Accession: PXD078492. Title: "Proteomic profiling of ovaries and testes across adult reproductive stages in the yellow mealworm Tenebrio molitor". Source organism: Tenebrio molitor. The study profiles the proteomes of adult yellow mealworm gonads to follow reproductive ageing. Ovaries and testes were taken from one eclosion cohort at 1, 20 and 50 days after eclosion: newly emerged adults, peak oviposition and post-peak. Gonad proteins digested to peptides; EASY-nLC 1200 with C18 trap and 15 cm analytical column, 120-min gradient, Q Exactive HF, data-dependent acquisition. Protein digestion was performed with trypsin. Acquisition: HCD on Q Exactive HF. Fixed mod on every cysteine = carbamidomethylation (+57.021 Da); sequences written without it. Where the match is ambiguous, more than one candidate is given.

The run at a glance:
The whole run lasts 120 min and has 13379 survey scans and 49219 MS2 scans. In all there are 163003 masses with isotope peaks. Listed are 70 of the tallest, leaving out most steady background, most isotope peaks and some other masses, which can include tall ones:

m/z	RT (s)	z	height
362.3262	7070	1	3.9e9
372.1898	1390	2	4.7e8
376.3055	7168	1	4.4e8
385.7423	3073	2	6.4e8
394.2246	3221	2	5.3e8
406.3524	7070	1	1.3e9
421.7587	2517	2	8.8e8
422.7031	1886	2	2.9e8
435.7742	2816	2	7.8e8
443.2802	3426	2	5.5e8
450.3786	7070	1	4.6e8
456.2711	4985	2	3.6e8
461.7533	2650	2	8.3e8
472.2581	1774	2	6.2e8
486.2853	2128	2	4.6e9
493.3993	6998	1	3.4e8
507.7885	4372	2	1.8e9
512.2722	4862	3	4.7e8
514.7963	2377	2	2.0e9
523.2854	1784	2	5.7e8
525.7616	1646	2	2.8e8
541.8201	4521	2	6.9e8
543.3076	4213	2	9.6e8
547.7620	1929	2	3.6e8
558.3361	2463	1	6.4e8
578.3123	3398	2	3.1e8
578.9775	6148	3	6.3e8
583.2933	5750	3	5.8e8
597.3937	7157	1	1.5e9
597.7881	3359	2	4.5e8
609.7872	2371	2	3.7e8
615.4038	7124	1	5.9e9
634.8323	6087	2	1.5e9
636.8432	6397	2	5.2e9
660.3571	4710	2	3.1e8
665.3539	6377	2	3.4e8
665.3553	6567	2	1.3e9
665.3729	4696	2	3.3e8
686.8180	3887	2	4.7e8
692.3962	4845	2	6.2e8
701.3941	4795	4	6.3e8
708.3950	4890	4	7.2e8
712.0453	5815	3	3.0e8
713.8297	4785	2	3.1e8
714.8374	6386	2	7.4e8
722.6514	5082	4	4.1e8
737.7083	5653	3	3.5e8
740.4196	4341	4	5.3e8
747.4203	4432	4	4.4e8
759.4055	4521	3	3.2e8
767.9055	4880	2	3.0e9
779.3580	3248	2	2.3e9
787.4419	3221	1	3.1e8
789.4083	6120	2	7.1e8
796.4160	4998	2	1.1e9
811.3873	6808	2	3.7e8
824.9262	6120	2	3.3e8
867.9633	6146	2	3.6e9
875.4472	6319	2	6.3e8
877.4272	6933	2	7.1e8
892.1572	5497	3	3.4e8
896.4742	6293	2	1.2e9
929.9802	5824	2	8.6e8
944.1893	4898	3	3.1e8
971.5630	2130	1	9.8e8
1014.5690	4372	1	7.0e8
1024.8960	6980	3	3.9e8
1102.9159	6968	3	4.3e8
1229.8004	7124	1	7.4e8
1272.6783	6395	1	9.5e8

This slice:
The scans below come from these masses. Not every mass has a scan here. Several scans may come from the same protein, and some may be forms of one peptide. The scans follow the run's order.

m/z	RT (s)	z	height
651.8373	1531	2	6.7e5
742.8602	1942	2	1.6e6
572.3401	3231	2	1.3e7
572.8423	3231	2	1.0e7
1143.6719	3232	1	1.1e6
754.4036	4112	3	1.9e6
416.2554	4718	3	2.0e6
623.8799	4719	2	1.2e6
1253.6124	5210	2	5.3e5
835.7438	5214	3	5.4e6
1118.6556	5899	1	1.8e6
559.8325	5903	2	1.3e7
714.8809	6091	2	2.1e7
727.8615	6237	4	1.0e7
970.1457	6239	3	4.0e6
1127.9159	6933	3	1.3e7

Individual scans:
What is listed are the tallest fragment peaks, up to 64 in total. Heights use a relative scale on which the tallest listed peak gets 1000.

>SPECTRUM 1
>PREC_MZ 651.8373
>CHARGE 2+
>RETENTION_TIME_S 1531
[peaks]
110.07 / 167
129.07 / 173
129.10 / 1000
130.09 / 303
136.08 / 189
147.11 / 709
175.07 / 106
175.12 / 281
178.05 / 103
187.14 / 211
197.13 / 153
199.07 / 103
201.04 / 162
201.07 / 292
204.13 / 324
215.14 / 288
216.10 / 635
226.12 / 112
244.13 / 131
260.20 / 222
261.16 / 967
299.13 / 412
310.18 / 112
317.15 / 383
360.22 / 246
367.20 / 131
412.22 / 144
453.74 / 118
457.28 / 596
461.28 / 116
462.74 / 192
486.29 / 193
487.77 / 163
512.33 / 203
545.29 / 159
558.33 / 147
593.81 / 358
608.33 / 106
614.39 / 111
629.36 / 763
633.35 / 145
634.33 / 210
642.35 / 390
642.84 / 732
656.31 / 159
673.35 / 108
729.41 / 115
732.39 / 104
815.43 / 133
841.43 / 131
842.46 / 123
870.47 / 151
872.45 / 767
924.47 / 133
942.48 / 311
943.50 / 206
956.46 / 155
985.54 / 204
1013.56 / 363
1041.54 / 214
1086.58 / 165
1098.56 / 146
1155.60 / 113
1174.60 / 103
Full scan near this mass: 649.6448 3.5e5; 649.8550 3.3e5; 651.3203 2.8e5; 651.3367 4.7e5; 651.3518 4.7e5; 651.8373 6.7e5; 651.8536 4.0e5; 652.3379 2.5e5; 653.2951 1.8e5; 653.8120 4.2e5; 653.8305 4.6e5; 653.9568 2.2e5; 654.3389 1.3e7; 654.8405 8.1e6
Candidate: TNTIGEQTPVNK picked at isotope +1
Match confidence: probable, 90%
Annotated peaks: y1-H2O = 129.10, y2 = 261.16, y8 = 872.45, y1 = 147.11, b2 = 216.10, y4 = 457.28, b3-H2O = 299.13, b3 = 317.15, y1-NH3 = 130.09, y3 = 360.22, y9 = 985.54, y10 = 1086.58, y5 = 558.33, b4-H2O = 412.22, y7 = 815.43, y2-NH3 = 244.13, b2-NH3 = 199.07
Probable co-eluting peptide: QFRPSGPATVGGK (2+), giving y2 = 204.13, y7 = 629.36, b8 = 841.43, y10 = 870.47, b9 = 942.48, b10 = 1041.54, b11 = 1098.56, b12 = 1155.60

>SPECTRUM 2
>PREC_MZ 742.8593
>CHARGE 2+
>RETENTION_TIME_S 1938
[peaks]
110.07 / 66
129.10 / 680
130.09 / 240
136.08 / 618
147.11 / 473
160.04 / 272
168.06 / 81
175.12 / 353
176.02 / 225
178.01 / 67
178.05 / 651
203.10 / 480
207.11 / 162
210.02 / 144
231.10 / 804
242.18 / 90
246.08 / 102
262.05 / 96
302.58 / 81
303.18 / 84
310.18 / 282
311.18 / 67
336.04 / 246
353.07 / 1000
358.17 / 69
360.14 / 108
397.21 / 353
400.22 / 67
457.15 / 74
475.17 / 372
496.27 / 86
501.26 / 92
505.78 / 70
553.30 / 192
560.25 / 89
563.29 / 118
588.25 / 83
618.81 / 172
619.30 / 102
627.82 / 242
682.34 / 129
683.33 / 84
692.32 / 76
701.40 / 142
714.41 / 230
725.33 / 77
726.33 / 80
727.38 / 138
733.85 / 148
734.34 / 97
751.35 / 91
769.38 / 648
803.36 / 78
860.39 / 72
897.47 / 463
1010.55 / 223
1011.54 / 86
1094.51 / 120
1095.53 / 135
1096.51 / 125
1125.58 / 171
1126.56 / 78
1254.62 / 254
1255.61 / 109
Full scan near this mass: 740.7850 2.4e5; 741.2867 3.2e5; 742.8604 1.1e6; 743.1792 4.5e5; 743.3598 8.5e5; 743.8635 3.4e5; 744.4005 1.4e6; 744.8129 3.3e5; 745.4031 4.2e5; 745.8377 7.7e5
Candidate: TEEDLKSEGVSYK
Match confidence: secure, 99%
From: Dihydrolipoyl dehydrogenase (GEV33_007518, A0A8J6LIR6)
Annotated peaks: b2 = 231.10, y1-H2O = 129.10, y7 = 769.38, Imm-Y = 136.08, a2 = 203.10, y1 = 147.11, y8 = 897.47, b4 = 475.17, y3 = 397.21, y2 = 310.18, y11 = 1254.62, y11 2+ = 627.82, y1-NH3 = 130.09, y9 = 1010.55, y5 = 553.30, y11-H2O 2+ = 618.81, y10 = 1125.58, precursor-H2O 2+ = 733.85, y6 = 682.34, y10 2+ = 563.29, b3 = 360.14, y11-NH3 2+ = 619.30, precursor-NH3 2+ = 734.34, int(LK) = 242.18, y4 = 496.27, y12-H2O 2+ = 683.33, b5 = 588.25, b4-H2O = 457.15, y9 2+ = 505.78

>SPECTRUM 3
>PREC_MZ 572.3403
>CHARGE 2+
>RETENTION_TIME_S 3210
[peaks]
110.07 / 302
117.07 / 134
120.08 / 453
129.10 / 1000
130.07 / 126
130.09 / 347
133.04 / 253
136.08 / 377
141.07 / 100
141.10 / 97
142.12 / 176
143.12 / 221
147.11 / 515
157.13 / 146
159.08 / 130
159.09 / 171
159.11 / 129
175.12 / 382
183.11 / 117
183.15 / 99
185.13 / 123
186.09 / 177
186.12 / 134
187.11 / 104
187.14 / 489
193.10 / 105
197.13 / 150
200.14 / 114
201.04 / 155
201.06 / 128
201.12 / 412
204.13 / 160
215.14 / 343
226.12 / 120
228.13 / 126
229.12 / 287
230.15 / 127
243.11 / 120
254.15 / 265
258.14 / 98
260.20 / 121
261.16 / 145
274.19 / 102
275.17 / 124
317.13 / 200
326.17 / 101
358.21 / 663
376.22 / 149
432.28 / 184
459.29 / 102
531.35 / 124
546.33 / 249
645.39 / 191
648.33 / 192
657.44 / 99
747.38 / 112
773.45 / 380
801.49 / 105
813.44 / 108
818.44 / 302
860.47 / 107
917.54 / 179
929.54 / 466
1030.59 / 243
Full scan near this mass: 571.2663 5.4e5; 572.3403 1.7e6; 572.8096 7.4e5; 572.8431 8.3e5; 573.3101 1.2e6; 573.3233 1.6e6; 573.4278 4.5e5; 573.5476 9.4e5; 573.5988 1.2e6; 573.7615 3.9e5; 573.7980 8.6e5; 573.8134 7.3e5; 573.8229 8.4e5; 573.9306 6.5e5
Candidate: ITGVNQVTALK
Match confidence: secure, 99%
From: Dihydrolipoyl dehydrogenase (GEV33_007518, A0A8J6LIR6)
Annotated peaks: y1-H2O = 129.10, y1 = 147.11, a2 = 187.14, y9 = 929.54, y7 = 773.45, y1-NH3 = 130.09, b2 = 215.14, b3-H2O = 254.15, y10 = 1030.59, y4 = 432.28, b2-H2O = 197.13, y5 = 531.35, y2 = 260.20, b8 = 813.44, int(TGV) = 258.14

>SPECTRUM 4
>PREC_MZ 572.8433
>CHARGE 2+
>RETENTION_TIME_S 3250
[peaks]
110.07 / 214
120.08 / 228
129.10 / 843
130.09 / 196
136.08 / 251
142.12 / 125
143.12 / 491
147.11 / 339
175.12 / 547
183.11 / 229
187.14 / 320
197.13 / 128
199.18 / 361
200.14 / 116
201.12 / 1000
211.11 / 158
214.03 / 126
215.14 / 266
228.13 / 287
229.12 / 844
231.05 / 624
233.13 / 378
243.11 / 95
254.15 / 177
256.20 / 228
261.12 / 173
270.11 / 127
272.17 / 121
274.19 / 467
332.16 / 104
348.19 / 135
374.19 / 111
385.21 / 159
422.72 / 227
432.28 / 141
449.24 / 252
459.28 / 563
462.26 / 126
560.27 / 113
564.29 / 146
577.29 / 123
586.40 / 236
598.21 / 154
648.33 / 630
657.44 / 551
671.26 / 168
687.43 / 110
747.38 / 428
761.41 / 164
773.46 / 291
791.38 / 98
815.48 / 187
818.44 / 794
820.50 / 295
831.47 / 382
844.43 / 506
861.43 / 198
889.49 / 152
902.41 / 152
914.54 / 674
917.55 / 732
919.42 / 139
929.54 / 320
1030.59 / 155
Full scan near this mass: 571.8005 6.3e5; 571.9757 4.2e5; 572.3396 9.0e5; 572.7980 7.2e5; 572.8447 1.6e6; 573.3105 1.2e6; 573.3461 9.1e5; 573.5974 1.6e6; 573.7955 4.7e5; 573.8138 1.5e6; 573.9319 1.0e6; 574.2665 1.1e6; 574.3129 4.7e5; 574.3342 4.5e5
Candidate: ITGVNQVTALK picked at isotope +1
Match confidence: probable, 90%
From: Dihydrolipoyl dehydrogenase (GEV33_007518, A0A8J6LIR6)
Annotated peaks: y1-H2O = 129.10, y1 = 147.11, a2 = 187.14, y9 = 929.54, y7 = 773.46, b2 = 215.14, y1-NH3 = 130.09, b3-H2O = 254.15, y10 = 1030.59, y4 = 432.28, b2-H2O = 197.13, b3 = 272.17

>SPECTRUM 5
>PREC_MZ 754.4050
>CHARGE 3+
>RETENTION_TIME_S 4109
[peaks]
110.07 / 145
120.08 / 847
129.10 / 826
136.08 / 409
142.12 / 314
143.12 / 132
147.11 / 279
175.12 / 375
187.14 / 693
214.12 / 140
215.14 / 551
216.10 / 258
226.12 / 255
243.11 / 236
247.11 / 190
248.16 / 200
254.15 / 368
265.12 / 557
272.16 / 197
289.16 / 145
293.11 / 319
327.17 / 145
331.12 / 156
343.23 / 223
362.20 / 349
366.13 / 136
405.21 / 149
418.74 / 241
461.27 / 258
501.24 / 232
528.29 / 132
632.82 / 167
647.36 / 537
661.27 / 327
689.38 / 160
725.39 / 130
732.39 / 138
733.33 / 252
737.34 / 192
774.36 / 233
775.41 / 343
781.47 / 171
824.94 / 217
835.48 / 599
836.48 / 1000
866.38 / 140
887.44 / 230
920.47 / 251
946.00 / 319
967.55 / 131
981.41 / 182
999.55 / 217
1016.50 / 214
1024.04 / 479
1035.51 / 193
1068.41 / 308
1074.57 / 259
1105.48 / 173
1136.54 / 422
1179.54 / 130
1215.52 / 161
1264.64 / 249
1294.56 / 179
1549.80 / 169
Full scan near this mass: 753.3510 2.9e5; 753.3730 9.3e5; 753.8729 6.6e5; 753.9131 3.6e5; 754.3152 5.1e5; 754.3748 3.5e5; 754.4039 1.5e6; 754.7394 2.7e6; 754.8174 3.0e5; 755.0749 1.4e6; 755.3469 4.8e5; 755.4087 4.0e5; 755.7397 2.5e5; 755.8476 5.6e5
Relative to scan 3, this peptide measures about 1117.53 Da heavier. Recurring here: that scan's b2 and y1. Moved by the same mass: scan 3's y4 to 1549.80 (y15 here).
Candidate: ITGVNQVTALKTDGSSEVVNTK
Match confidence: secure, 99%
From: Dihydrolipoyl dehydrogenase (GEV33_007518, A0A8J6LIR6)
Annotated peaks: y1-H2O = 129.10, a2 = 187.14, b2 = 215.14, y20 2+ = 1024.04, y11 = 1136.54, b3-H2O = 254.15, y3 = 362.20, y15 2+ = 775.41, y18 2+ = 946.00, y1 = 147.11, y21 2+ = 1074.57, y4 = 461.27, y9 = 920.47, y12 = 1264.64, int(LKT) = 343.23, y16 2+ = 824.94, y2 = 248.16, b3 = 272.16, y10 = 1035.51, y15 = 1549.80, y12 2+ = 632.82, y6 = 689.38

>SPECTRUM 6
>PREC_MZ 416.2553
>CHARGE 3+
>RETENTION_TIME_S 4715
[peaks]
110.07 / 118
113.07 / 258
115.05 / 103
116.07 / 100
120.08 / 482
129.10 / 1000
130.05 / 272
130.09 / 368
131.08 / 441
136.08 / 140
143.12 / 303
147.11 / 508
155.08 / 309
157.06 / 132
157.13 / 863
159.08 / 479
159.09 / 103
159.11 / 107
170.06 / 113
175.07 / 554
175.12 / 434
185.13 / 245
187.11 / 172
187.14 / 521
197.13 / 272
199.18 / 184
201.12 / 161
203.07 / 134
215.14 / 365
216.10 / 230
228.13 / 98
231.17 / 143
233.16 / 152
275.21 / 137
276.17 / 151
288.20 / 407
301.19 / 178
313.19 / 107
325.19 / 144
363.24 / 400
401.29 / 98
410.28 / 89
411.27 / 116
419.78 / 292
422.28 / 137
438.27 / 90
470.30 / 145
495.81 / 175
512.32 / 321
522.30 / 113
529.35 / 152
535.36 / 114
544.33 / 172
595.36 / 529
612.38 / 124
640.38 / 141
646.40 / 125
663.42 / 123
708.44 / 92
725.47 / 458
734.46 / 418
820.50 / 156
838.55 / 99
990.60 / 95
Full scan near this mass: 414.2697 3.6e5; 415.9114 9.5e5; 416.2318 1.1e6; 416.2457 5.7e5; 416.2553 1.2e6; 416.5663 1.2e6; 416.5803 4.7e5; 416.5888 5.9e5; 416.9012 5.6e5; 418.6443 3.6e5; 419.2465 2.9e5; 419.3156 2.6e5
Candidate: ALTGGIAQLFKK
Match confidence: secure, 99%
From: Dihydrolipoyl dehydrogenase (GEV33_007518, A0A8J6LIR6)
Annotated peaks: y1-H2O = 129.10, a2 = 157.13, y1 = 147.11, Imm-F = 120.08, y6 = 734.46, y1-NH3 = 130.09, b2 = 185.13, int(TGG) = 216.10, b4-H2O = 325.19, y2 = 275.21, y3 = 422.28, y5-NH3 = 646.40, y5 = 663.42, y4 = 535.36, int(IAQ) = 313.19, int(GGI) = 228.13

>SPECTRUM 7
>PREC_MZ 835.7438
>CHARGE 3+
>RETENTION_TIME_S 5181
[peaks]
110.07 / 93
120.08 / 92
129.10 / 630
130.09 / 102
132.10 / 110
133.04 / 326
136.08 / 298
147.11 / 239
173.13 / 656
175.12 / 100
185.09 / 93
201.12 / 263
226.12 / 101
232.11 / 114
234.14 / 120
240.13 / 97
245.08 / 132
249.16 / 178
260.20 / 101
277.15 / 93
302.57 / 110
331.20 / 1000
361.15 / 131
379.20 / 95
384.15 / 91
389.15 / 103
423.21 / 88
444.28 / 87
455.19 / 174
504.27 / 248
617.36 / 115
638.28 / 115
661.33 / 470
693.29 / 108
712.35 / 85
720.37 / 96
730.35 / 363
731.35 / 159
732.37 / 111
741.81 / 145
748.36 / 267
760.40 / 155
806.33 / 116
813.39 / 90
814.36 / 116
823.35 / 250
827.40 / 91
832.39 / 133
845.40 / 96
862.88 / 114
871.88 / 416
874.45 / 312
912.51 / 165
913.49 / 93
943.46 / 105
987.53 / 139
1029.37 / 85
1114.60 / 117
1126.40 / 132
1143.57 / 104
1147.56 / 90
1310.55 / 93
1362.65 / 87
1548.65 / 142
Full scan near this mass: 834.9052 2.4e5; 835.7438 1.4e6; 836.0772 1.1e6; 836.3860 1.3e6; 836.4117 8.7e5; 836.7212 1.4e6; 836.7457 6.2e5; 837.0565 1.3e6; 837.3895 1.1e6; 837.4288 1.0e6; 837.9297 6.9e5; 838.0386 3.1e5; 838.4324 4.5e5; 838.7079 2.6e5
Candidate: TVCVEKDPTLGGTCLNVGCIPSK
Match confidence: secure, 99%
From: Dihydrolipoyl dehydrogenase (GEV33_007518, A0A8J6LIR6)
Annotated peaks: y3 = 331.20, a2 = 173.13, y1-H2O = 129.10, y6 = 661.33, Imm-C(cam) = 133.04, y8 = 874.45, b2 = 201.12, y1 = 147.11, y7 = 760.40, y9 = 987.53, b7 = 832.39, y2 = 234.14, b10 = 1143.57, int(CVE) = 389.15, y1-NH3 = 130.09, y10 = 1147.56, y4 = 444.28, y13 = 1362.65

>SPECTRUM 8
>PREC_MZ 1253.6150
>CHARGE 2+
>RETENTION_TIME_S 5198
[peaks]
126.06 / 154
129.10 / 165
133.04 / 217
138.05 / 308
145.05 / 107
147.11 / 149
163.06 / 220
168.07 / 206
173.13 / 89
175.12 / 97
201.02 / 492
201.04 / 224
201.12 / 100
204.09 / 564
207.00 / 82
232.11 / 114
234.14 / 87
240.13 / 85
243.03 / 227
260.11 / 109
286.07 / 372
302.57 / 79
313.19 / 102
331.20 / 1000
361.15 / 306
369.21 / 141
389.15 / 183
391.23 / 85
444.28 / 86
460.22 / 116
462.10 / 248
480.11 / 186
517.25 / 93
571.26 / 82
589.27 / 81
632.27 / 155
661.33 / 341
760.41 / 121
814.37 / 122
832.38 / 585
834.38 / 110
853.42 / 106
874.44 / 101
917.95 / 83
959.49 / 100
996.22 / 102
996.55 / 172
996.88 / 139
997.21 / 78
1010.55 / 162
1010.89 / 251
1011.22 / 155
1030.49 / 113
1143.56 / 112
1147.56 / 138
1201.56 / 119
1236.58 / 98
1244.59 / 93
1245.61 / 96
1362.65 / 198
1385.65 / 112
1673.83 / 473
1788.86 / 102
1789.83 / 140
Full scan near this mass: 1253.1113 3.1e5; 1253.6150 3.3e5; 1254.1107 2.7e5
Candidate: TVCVEKDPTLGGTCLNVGCIPSK picked at isotope +1
Match confidence: secure, 99%
From: Dihydrolipoyl dehydrogenase (GEV33_007518, A0A8J6LIR6)
Annotated peaks: y3 = 331.20, b7 = 832.38, y16 = 1673.83, y6 = 661.33, b3 = 361.15, Imm-C(cam) = 133.04, y13 = 1362.65, int(CVE) = 389.15, y1-H2O = 129.10, y1 = 147.11, int(PTLG) = 369.21, y10 = 1147.56, b7-H2O = 814.37, y7 = 760.41, b4 = 460.22, int(VC-CO) = 232.11, b9 = 1030.49, b10 = 1143.56, int(VC) = 260.11, y3-H2O = 313.19, y17 = 1788.86, y8 = 874.44, b2 = 201.12, precursor-NH3 2+ = 1244.59, a2 = 173.13, y2 = 234.14, y4 = 444.28, b5-H2O = 571.26, b5 = 589.27

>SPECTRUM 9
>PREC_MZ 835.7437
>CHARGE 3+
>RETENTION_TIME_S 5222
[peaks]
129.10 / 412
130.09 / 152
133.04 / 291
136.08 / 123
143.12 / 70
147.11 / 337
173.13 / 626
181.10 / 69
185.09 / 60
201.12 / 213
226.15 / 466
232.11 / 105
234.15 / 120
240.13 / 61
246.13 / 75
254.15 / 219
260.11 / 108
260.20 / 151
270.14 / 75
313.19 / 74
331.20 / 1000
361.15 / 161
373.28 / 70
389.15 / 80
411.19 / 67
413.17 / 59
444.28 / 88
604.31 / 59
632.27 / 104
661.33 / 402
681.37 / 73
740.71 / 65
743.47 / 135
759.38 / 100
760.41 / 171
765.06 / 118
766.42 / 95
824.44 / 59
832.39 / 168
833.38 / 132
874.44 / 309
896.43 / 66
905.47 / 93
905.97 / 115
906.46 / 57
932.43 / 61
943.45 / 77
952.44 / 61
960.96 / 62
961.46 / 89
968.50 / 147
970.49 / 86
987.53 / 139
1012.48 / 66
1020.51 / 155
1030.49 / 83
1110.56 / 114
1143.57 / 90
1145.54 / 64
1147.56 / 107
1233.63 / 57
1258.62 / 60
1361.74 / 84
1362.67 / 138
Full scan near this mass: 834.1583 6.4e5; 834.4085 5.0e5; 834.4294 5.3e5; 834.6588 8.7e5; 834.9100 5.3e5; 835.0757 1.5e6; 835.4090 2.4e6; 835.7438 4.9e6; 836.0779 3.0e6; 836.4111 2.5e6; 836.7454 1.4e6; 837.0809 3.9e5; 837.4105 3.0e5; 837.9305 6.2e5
The same precursor as scan 7. Shared peaks include scan 7's y3, y4, y6, y7, y8, y9, y10 and y13.
Candidate: TVCVEKDPTLGGTCLNVGCIPSK
Match confidence: secure, 99%
From: Dihydrolipoyl dehydrogenase (GEV33_007518, A0A8J6LIR6)
Annotated peaks: y3 = 331.20, a2 = 173.13, y1-H2O = 129.10, y6 = 661.33, y1 = 147.11, y8 = 874.44, Imm-C(cam) = 133.04, b2 = 201.12, y7 = 760.41, b7 = 832.39, b3 = 361.15, y1-NH3 = 130.09, y9 = 987.53, y13 = 1362.67, y2 = 234.15, int(VC) = 260.11, y10 = 1147.56, int(VC-CO) = 232.11, b10 = 1143.57, y4 = 444.28, b9 = 1030.49, int(CVE) = 389.15, y3-H2O = 313.19, b9-H2O = 1012.48, int(PS) = 185.09, y5 = 604.31

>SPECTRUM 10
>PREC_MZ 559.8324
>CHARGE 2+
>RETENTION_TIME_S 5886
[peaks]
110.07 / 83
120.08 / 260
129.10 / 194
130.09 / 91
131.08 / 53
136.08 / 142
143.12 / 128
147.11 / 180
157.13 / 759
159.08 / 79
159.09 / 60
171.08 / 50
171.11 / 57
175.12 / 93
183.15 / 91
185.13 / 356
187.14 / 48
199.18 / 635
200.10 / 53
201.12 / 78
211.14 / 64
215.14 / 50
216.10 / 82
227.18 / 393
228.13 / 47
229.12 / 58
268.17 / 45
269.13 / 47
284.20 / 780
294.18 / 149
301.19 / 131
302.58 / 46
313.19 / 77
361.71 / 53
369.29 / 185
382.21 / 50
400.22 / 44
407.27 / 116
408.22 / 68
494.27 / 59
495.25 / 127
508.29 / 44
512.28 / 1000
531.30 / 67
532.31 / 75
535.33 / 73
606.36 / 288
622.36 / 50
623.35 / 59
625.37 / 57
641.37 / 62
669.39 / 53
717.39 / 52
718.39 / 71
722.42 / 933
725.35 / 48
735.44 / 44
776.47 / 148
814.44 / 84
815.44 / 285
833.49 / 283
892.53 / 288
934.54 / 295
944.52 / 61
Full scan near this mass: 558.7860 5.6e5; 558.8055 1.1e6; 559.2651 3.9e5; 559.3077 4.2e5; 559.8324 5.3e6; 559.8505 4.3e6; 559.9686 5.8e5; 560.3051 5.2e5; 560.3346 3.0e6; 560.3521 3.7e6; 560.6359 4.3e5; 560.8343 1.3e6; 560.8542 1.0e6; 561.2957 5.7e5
Against scan 6, this peptide measures about 128.09 Da lighter. Shared peaks include scan 6's b2 and y1. Shifted by that mass: scan 6's y3 to 294.18 (y2 here), y4 to 407.27 (y3 here), y5 to 535.33 (y4 here), y6 to 606.36 (y5 here).
Candidate: ALTGGIAQLFK
Match confidence: secure, 99%
From: Dihydrolipoyl dehydrogenase (GEV33_007518, A0A8J6LIR6)
Annotated peaks: a2 = 157.13, b2 = 185.13, y9 = 934.54, y5 = 606.36, y8 = 833.49, Imm-F = 120.08, y1-H2O = 129.10, y1 = 147.11, y2 = 294.18, y7 = 776.47, y3 = 407.27, y1-NH3 = 130.09, int(TGG) = 216.10, int(IAQ) = 313.19, y4 = 535.33, b5-H2O = 382.21, int(GGI) = 228.13, b3-H2O = 268.17, b5 = 400.22

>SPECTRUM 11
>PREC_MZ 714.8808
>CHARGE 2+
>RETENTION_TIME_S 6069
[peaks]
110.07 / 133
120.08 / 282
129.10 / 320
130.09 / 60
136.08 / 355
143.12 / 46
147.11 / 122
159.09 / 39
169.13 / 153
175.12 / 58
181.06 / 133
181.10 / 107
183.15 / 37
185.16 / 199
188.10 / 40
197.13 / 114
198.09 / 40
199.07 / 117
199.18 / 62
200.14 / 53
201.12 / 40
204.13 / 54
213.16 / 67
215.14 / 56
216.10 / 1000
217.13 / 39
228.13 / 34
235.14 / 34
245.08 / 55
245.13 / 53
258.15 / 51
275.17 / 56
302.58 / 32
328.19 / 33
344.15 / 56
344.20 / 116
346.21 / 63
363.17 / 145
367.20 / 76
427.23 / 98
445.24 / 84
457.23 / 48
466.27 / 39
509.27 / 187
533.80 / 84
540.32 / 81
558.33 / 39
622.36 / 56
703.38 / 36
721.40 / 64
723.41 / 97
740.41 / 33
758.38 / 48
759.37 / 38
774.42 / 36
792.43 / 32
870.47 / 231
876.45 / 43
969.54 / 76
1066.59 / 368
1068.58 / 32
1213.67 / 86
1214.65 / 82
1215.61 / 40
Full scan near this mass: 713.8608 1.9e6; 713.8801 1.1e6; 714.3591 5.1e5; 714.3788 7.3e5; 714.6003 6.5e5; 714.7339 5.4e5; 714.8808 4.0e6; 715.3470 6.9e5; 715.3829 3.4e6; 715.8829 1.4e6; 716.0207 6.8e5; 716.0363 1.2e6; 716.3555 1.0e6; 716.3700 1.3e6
Candidate: SQFPVFTIYAQK
Match confidence: secure, 99%
From: Apple domain-containing protein (GEV33_013274, A0A8J6H784)
Annotated peaks: b2 = 216.10, y9 = 1066.59, Imm-Y = 136.08, y1-H2O = 129.10, Imm-F = 120.08, y7 = 870.47, y4 = 509.27, int(PV-CO) = 169.13, b3 = 363.17, y1 = 147.11, b2-NH3 = 199.07, int(FPV) = 344.20, int(PV) = 197.13, y6 = 723.41, y10 = 1213.67, y9 2+ = 533.80, int(PVFT) = 445.24, y8 = 969.54, int(PVFTIY) = 721.40, y3 = 346.21, y1-NH3 = 130.09, y2 = 275.17, y5 = 622.36, int(TI) = 215.14, int(FP) = 245.13, y2-NH3 = 258.15, a2 = 188.10, b2-H2O = 198.09, int(FP-CO) = 217.13, int(PVFTI) = 558.33

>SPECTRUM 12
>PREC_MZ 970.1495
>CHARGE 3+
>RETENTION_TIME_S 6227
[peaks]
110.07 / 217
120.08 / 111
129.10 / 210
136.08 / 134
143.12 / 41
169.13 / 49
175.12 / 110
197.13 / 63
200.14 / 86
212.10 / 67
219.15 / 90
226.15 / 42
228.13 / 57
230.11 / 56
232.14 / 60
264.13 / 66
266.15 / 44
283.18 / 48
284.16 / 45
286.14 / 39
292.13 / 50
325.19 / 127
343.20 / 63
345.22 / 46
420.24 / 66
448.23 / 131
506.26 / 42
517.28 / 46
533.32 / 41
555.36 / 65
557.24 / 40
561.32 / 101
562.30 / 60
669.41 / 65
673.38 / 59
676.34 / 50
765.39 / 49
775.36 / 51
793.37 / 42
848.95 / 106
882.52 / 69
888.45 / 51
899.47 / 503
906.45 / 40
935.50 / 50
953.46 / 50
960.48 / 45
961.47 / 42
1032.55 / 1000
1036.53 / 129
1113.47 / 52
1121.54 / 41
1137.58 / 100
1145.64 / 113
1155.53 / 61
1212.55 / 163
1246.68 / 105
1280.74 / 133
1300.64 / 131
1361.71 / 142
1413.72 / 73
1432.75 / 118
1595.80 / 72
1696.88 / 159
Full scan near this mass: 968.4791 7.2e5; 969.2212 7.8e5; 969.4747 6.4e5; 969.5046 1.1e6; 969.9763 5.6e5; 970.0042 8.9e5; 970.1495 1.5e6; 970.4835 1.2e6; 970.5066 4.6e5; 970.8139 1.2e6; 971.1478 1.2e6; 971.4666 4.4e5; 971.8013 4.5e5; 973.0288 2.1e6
Candidate: GGPVHIDYNCVPSVIYTHPEVGWVGR
Match confidence: secure, 99%
From: Dihydrolipoyl dehydrogenase (GEV33_007518, A0A8J6LIR6)
Annotated peaks: y8 = 899.47, Imm-H = 110.07, b11 = 1212.55, y15 = 1696.88, Imm-Y = 136.08, b5 = 448.23, y11 = 1300.64, y9 = 1036.53, y1 = 175.12, y15 2+ = 848.95, b6 = 561.32, y10 = 1137.58, y12 = 1413.72, b3 = 212.10, a5 = 420.24, y2 = 232.14, int(PVHID) = 562.30, y6 = 673.38, b10 = 1113.47, b9 = 953.46, b7 = 676.34, int(VPS) = 284.16, int(VPS-H2O) = 266.15, a6 = 533.32, b10 2+ = 557.24, int(EVG) = 286.14

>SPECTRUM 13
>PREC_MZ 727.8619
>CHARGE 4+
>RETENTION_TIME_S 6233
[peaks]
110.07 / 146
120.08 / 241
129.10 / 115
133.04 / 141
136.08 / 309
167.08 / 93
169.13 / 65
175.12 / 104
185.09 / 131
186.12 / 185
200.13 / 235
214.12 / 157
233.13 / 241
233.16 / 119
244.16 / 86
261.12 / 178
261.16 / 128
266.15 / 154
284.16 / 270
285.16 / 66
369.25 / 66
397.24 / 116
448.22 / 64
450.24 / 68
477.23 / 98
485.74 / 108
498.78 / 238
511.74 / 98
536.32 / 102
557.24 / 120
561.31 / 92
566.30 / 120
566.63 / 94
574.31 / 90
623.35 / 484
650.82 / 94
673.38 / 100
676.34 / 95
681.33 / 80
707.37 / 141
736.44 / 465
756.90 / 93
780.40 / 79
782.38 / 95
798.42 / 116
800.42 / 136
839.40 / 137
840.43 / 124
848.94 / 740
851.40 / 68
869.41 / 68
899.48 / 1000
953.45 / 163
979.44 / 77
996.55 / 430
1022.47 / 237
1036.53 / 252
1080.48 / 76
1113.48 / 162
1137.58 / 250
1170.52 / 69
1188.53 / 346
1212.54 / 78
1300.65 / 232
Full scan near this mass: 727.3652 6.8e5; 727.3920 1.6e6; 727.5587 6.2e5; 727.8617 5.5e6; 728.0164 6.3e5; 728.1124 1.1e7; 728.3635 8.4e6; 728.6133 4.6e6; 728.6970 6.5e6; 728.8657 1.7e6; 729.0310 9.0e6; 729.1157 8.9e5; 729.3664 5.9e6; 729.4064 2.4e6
Same neutral mass as scan 12, at another charge and at about the same time. Recurring here: scan 12's b11, y1, y6, y8, y9, y10, y11 and y15 2+.
Candidate: GGPVHIDYNCVPSVIYTHPEVGWVGR
Match confidence: secure, 99%
From: Dihydrolipoyl dehydrogenase (GEV33_007518, A0A8J6LIR6)
Annotated peaks: y8 = 899.48, y15 2+ = 848.94, Imm-Y = 136.08, int(VPS) = 284.16, y9 = 1036.53, y10 = 1137.58, y11 = 1300.65, b9 = 953.45, b10 = 1113.48, int(VPS-H2O) = 266.15, Imm-H = 110.07, y12 2+ = 707.37, Imm-C(cam) = 133.04, b8 = 839.40, y14 2+ = 800.42, int(PS) = 185.09, y15-NH3 2+ = 840.43, b10 2+ = 557.24, y15 3+ = 566.30, int(PSVI) = 397.24, y1 = 175.12, y6 = 673.38, b9 2+ = 477.23, b7 = 676.34, y11 2+ = 650.82, int(PS-H2O) = 167.08, y13 2+ = 756.90, b6 = 561.31, y5 = 574.31, b11 = 1212.54, y8 2+ = 450.24, b5 = 448.22
Probable co-eluting peptide: GGVATSHATSFGDPYLSTLFR (3+), giving b3 = 214.12, y4 = 536.32, y5 = 623.35, b8 = 681.33, y6 = 736.44, b9 = 782.38, b10 = 869.41, y8 = 996.55, b13 = 1188.53

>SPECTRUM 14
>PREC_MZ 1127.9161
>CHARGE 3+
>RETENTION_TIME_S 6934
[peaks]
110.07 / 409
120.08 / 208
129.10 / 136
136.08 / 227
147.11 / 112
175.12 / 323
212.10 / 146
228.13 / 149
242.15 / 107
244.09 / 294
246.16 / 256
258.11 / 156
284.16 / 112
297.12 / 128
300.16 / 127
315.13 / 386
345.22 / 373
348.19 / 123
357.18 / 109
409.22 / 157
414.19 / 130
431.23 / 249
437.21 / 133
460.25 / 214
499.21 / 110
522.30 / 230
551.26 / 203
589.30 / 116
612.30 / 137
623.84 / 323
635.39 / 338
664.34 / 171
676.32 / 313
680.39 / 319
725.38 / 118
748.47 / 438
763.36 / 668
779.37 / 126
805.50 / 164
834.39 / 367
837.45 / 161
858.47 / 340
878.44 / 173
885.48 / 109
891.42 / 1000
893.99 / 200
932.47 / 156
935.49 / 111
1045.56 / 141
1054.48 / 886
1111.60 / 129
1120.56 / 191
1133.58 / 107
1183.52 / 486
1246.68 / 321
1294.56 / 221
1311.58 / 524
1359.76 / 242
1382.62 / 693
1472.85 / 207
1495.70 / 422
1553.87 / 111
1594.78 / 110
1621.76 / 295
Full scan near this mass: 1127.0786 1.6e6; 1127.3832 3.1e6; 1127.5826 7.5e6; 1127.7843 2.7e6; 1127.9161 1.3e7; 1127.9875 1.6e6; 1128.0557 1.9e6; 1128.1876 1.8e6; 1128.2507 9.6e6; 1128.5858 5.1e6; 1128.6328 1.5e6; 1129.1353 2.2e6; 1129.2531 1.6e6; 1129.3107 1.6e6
Candidate: ILGTHIIGPSAGELINEAVLAQEYGASSEDVAR picked at isotope +1
Match confidence: secure, 99%
From: Dihydrolipoyl dehydrogenase (GEV33_007518, A0A8J6LIR6)
Annotated peaks: y9 = 891.42, y10 = 1054.48, y13 = 1382.62, y7 = 763.36, y12 = 1311.58, y11 = 1183.52, b7 = 748.47, y14 = 1495.70, Imm-H = 110.07, int(NEA) = 315.13, y3 = 345.22, y8 = 834.39, b17 2+ = 858.47, b6 = 635.39, y1 = 175.12, b13 2+ = 623.84, b13 = 1246.68, b14 2+ = 680.39, y6 = 676.32, int(NE) = 244.09, y2 = 246.16, b14 = 1359.76, b5 = 522.30, Imm-Y = 136.08, y12-NH3 = 1294.56, y4 = 460.25, b15 = 1472.85, b18 2+ = 893.99, b8 = 805.50, int(LGTH) = 409.22, int(QE) = 258.11, int(IN) = 228.13, int(NEA-H2O) = 297.12, int(GEL) = 300.16, y5 = 589.30, y15 = 1594.78, int(INE) = 357.18, b18-NH3 2+ = 885.48

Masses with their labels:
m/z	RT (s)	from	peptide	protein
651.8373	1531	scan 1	TNTIGEQTPVNK picked at isotope +1	-
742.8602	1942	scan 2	TEEDLKSEGVSYK	Dihydrolipoyl dehydrogenase (A0A8J6LIR6)
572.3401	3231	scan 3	ITGVNQVTALK	Dihydrolipoyl dehydrogenase (A0A8J6LIR6)
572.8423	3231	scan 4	ITGVNQVTALK picked at isotope +1	Dihydrolipoyl dehydrogenase (A0A8J6LIR6)
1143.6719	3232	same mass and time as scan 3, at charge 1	ITGVNQVTALK	Dihydrolipoyl dehydrogenase (A0A8J6LIR6)
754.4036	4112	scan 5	ITGVNQVTALKTDGSSEVVNTK	Dihydrolipoyl dehydrogenase (A0A8J6LIR6)
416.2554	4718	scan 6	ALTGGIAQLFKK	Dihydrolipoyl dehydrogenase (A0A8J6LIR6)
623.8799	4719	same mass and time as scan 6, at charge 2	ALTGGIAQLFKK	Dihydrolipoyl dehydrogenase (A0A8J6LIR6)
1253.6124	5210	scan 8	TVCVEKDPTLGGTCLNVGCIPSK picked at isotope +1	Dihydrolipoyl dehydrogenase (A0A8J6LIR6)
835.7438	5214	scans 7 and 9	TVCVEKDPTLGGTCLNVGCIPSK	Dihydrolipoyl dehydrogenase (A0A8J6LIR6)
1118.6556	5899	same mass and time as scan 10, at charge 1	ALTGGIAQLFK	Dihydrolipoyl dehydrogenase (A0A8J6LIR6)
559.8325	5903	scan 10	ALTGGIAQLFK	Dihydrolipoyl dehydrogenase (A0A8J6LIR6)
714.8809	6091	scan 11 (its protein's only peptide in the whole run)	SQFPVFTIYAQK	Apple domain-containing protein (A0A8J6H784) (rests on one peptide)
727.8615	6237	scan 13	GGPVHIDYNCVPSVIYTHPEVGWVGR	Dihydrolipoyl dehydrogenase (A0A8J6LIR6)
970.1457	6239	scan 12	GGPVHIDYNCVPSVIYTHPEVGWVGR	Dihydrolipoyl dehydrogenase (A0A8J6LIR6)
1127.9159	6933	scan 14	ILGTHIIGPSAGELINEAVLAQEYGASSEDVAR picked at isotope +1	Dihydrolipoyl dehydrogenase (A0A8J6LIR6)

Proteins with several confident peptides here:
- Scans 2, 3, 4, 5, 6, 7, 8, 9, 10, 12, 13 and 14: 8 peptides of Dihydrolipoyl dehydrogenase (GEV33_007518, A0A8J6LIR6). These scans cover residues 56-78, 122-133, 145-166, 368-406 and 439-471 of its 1290 residues.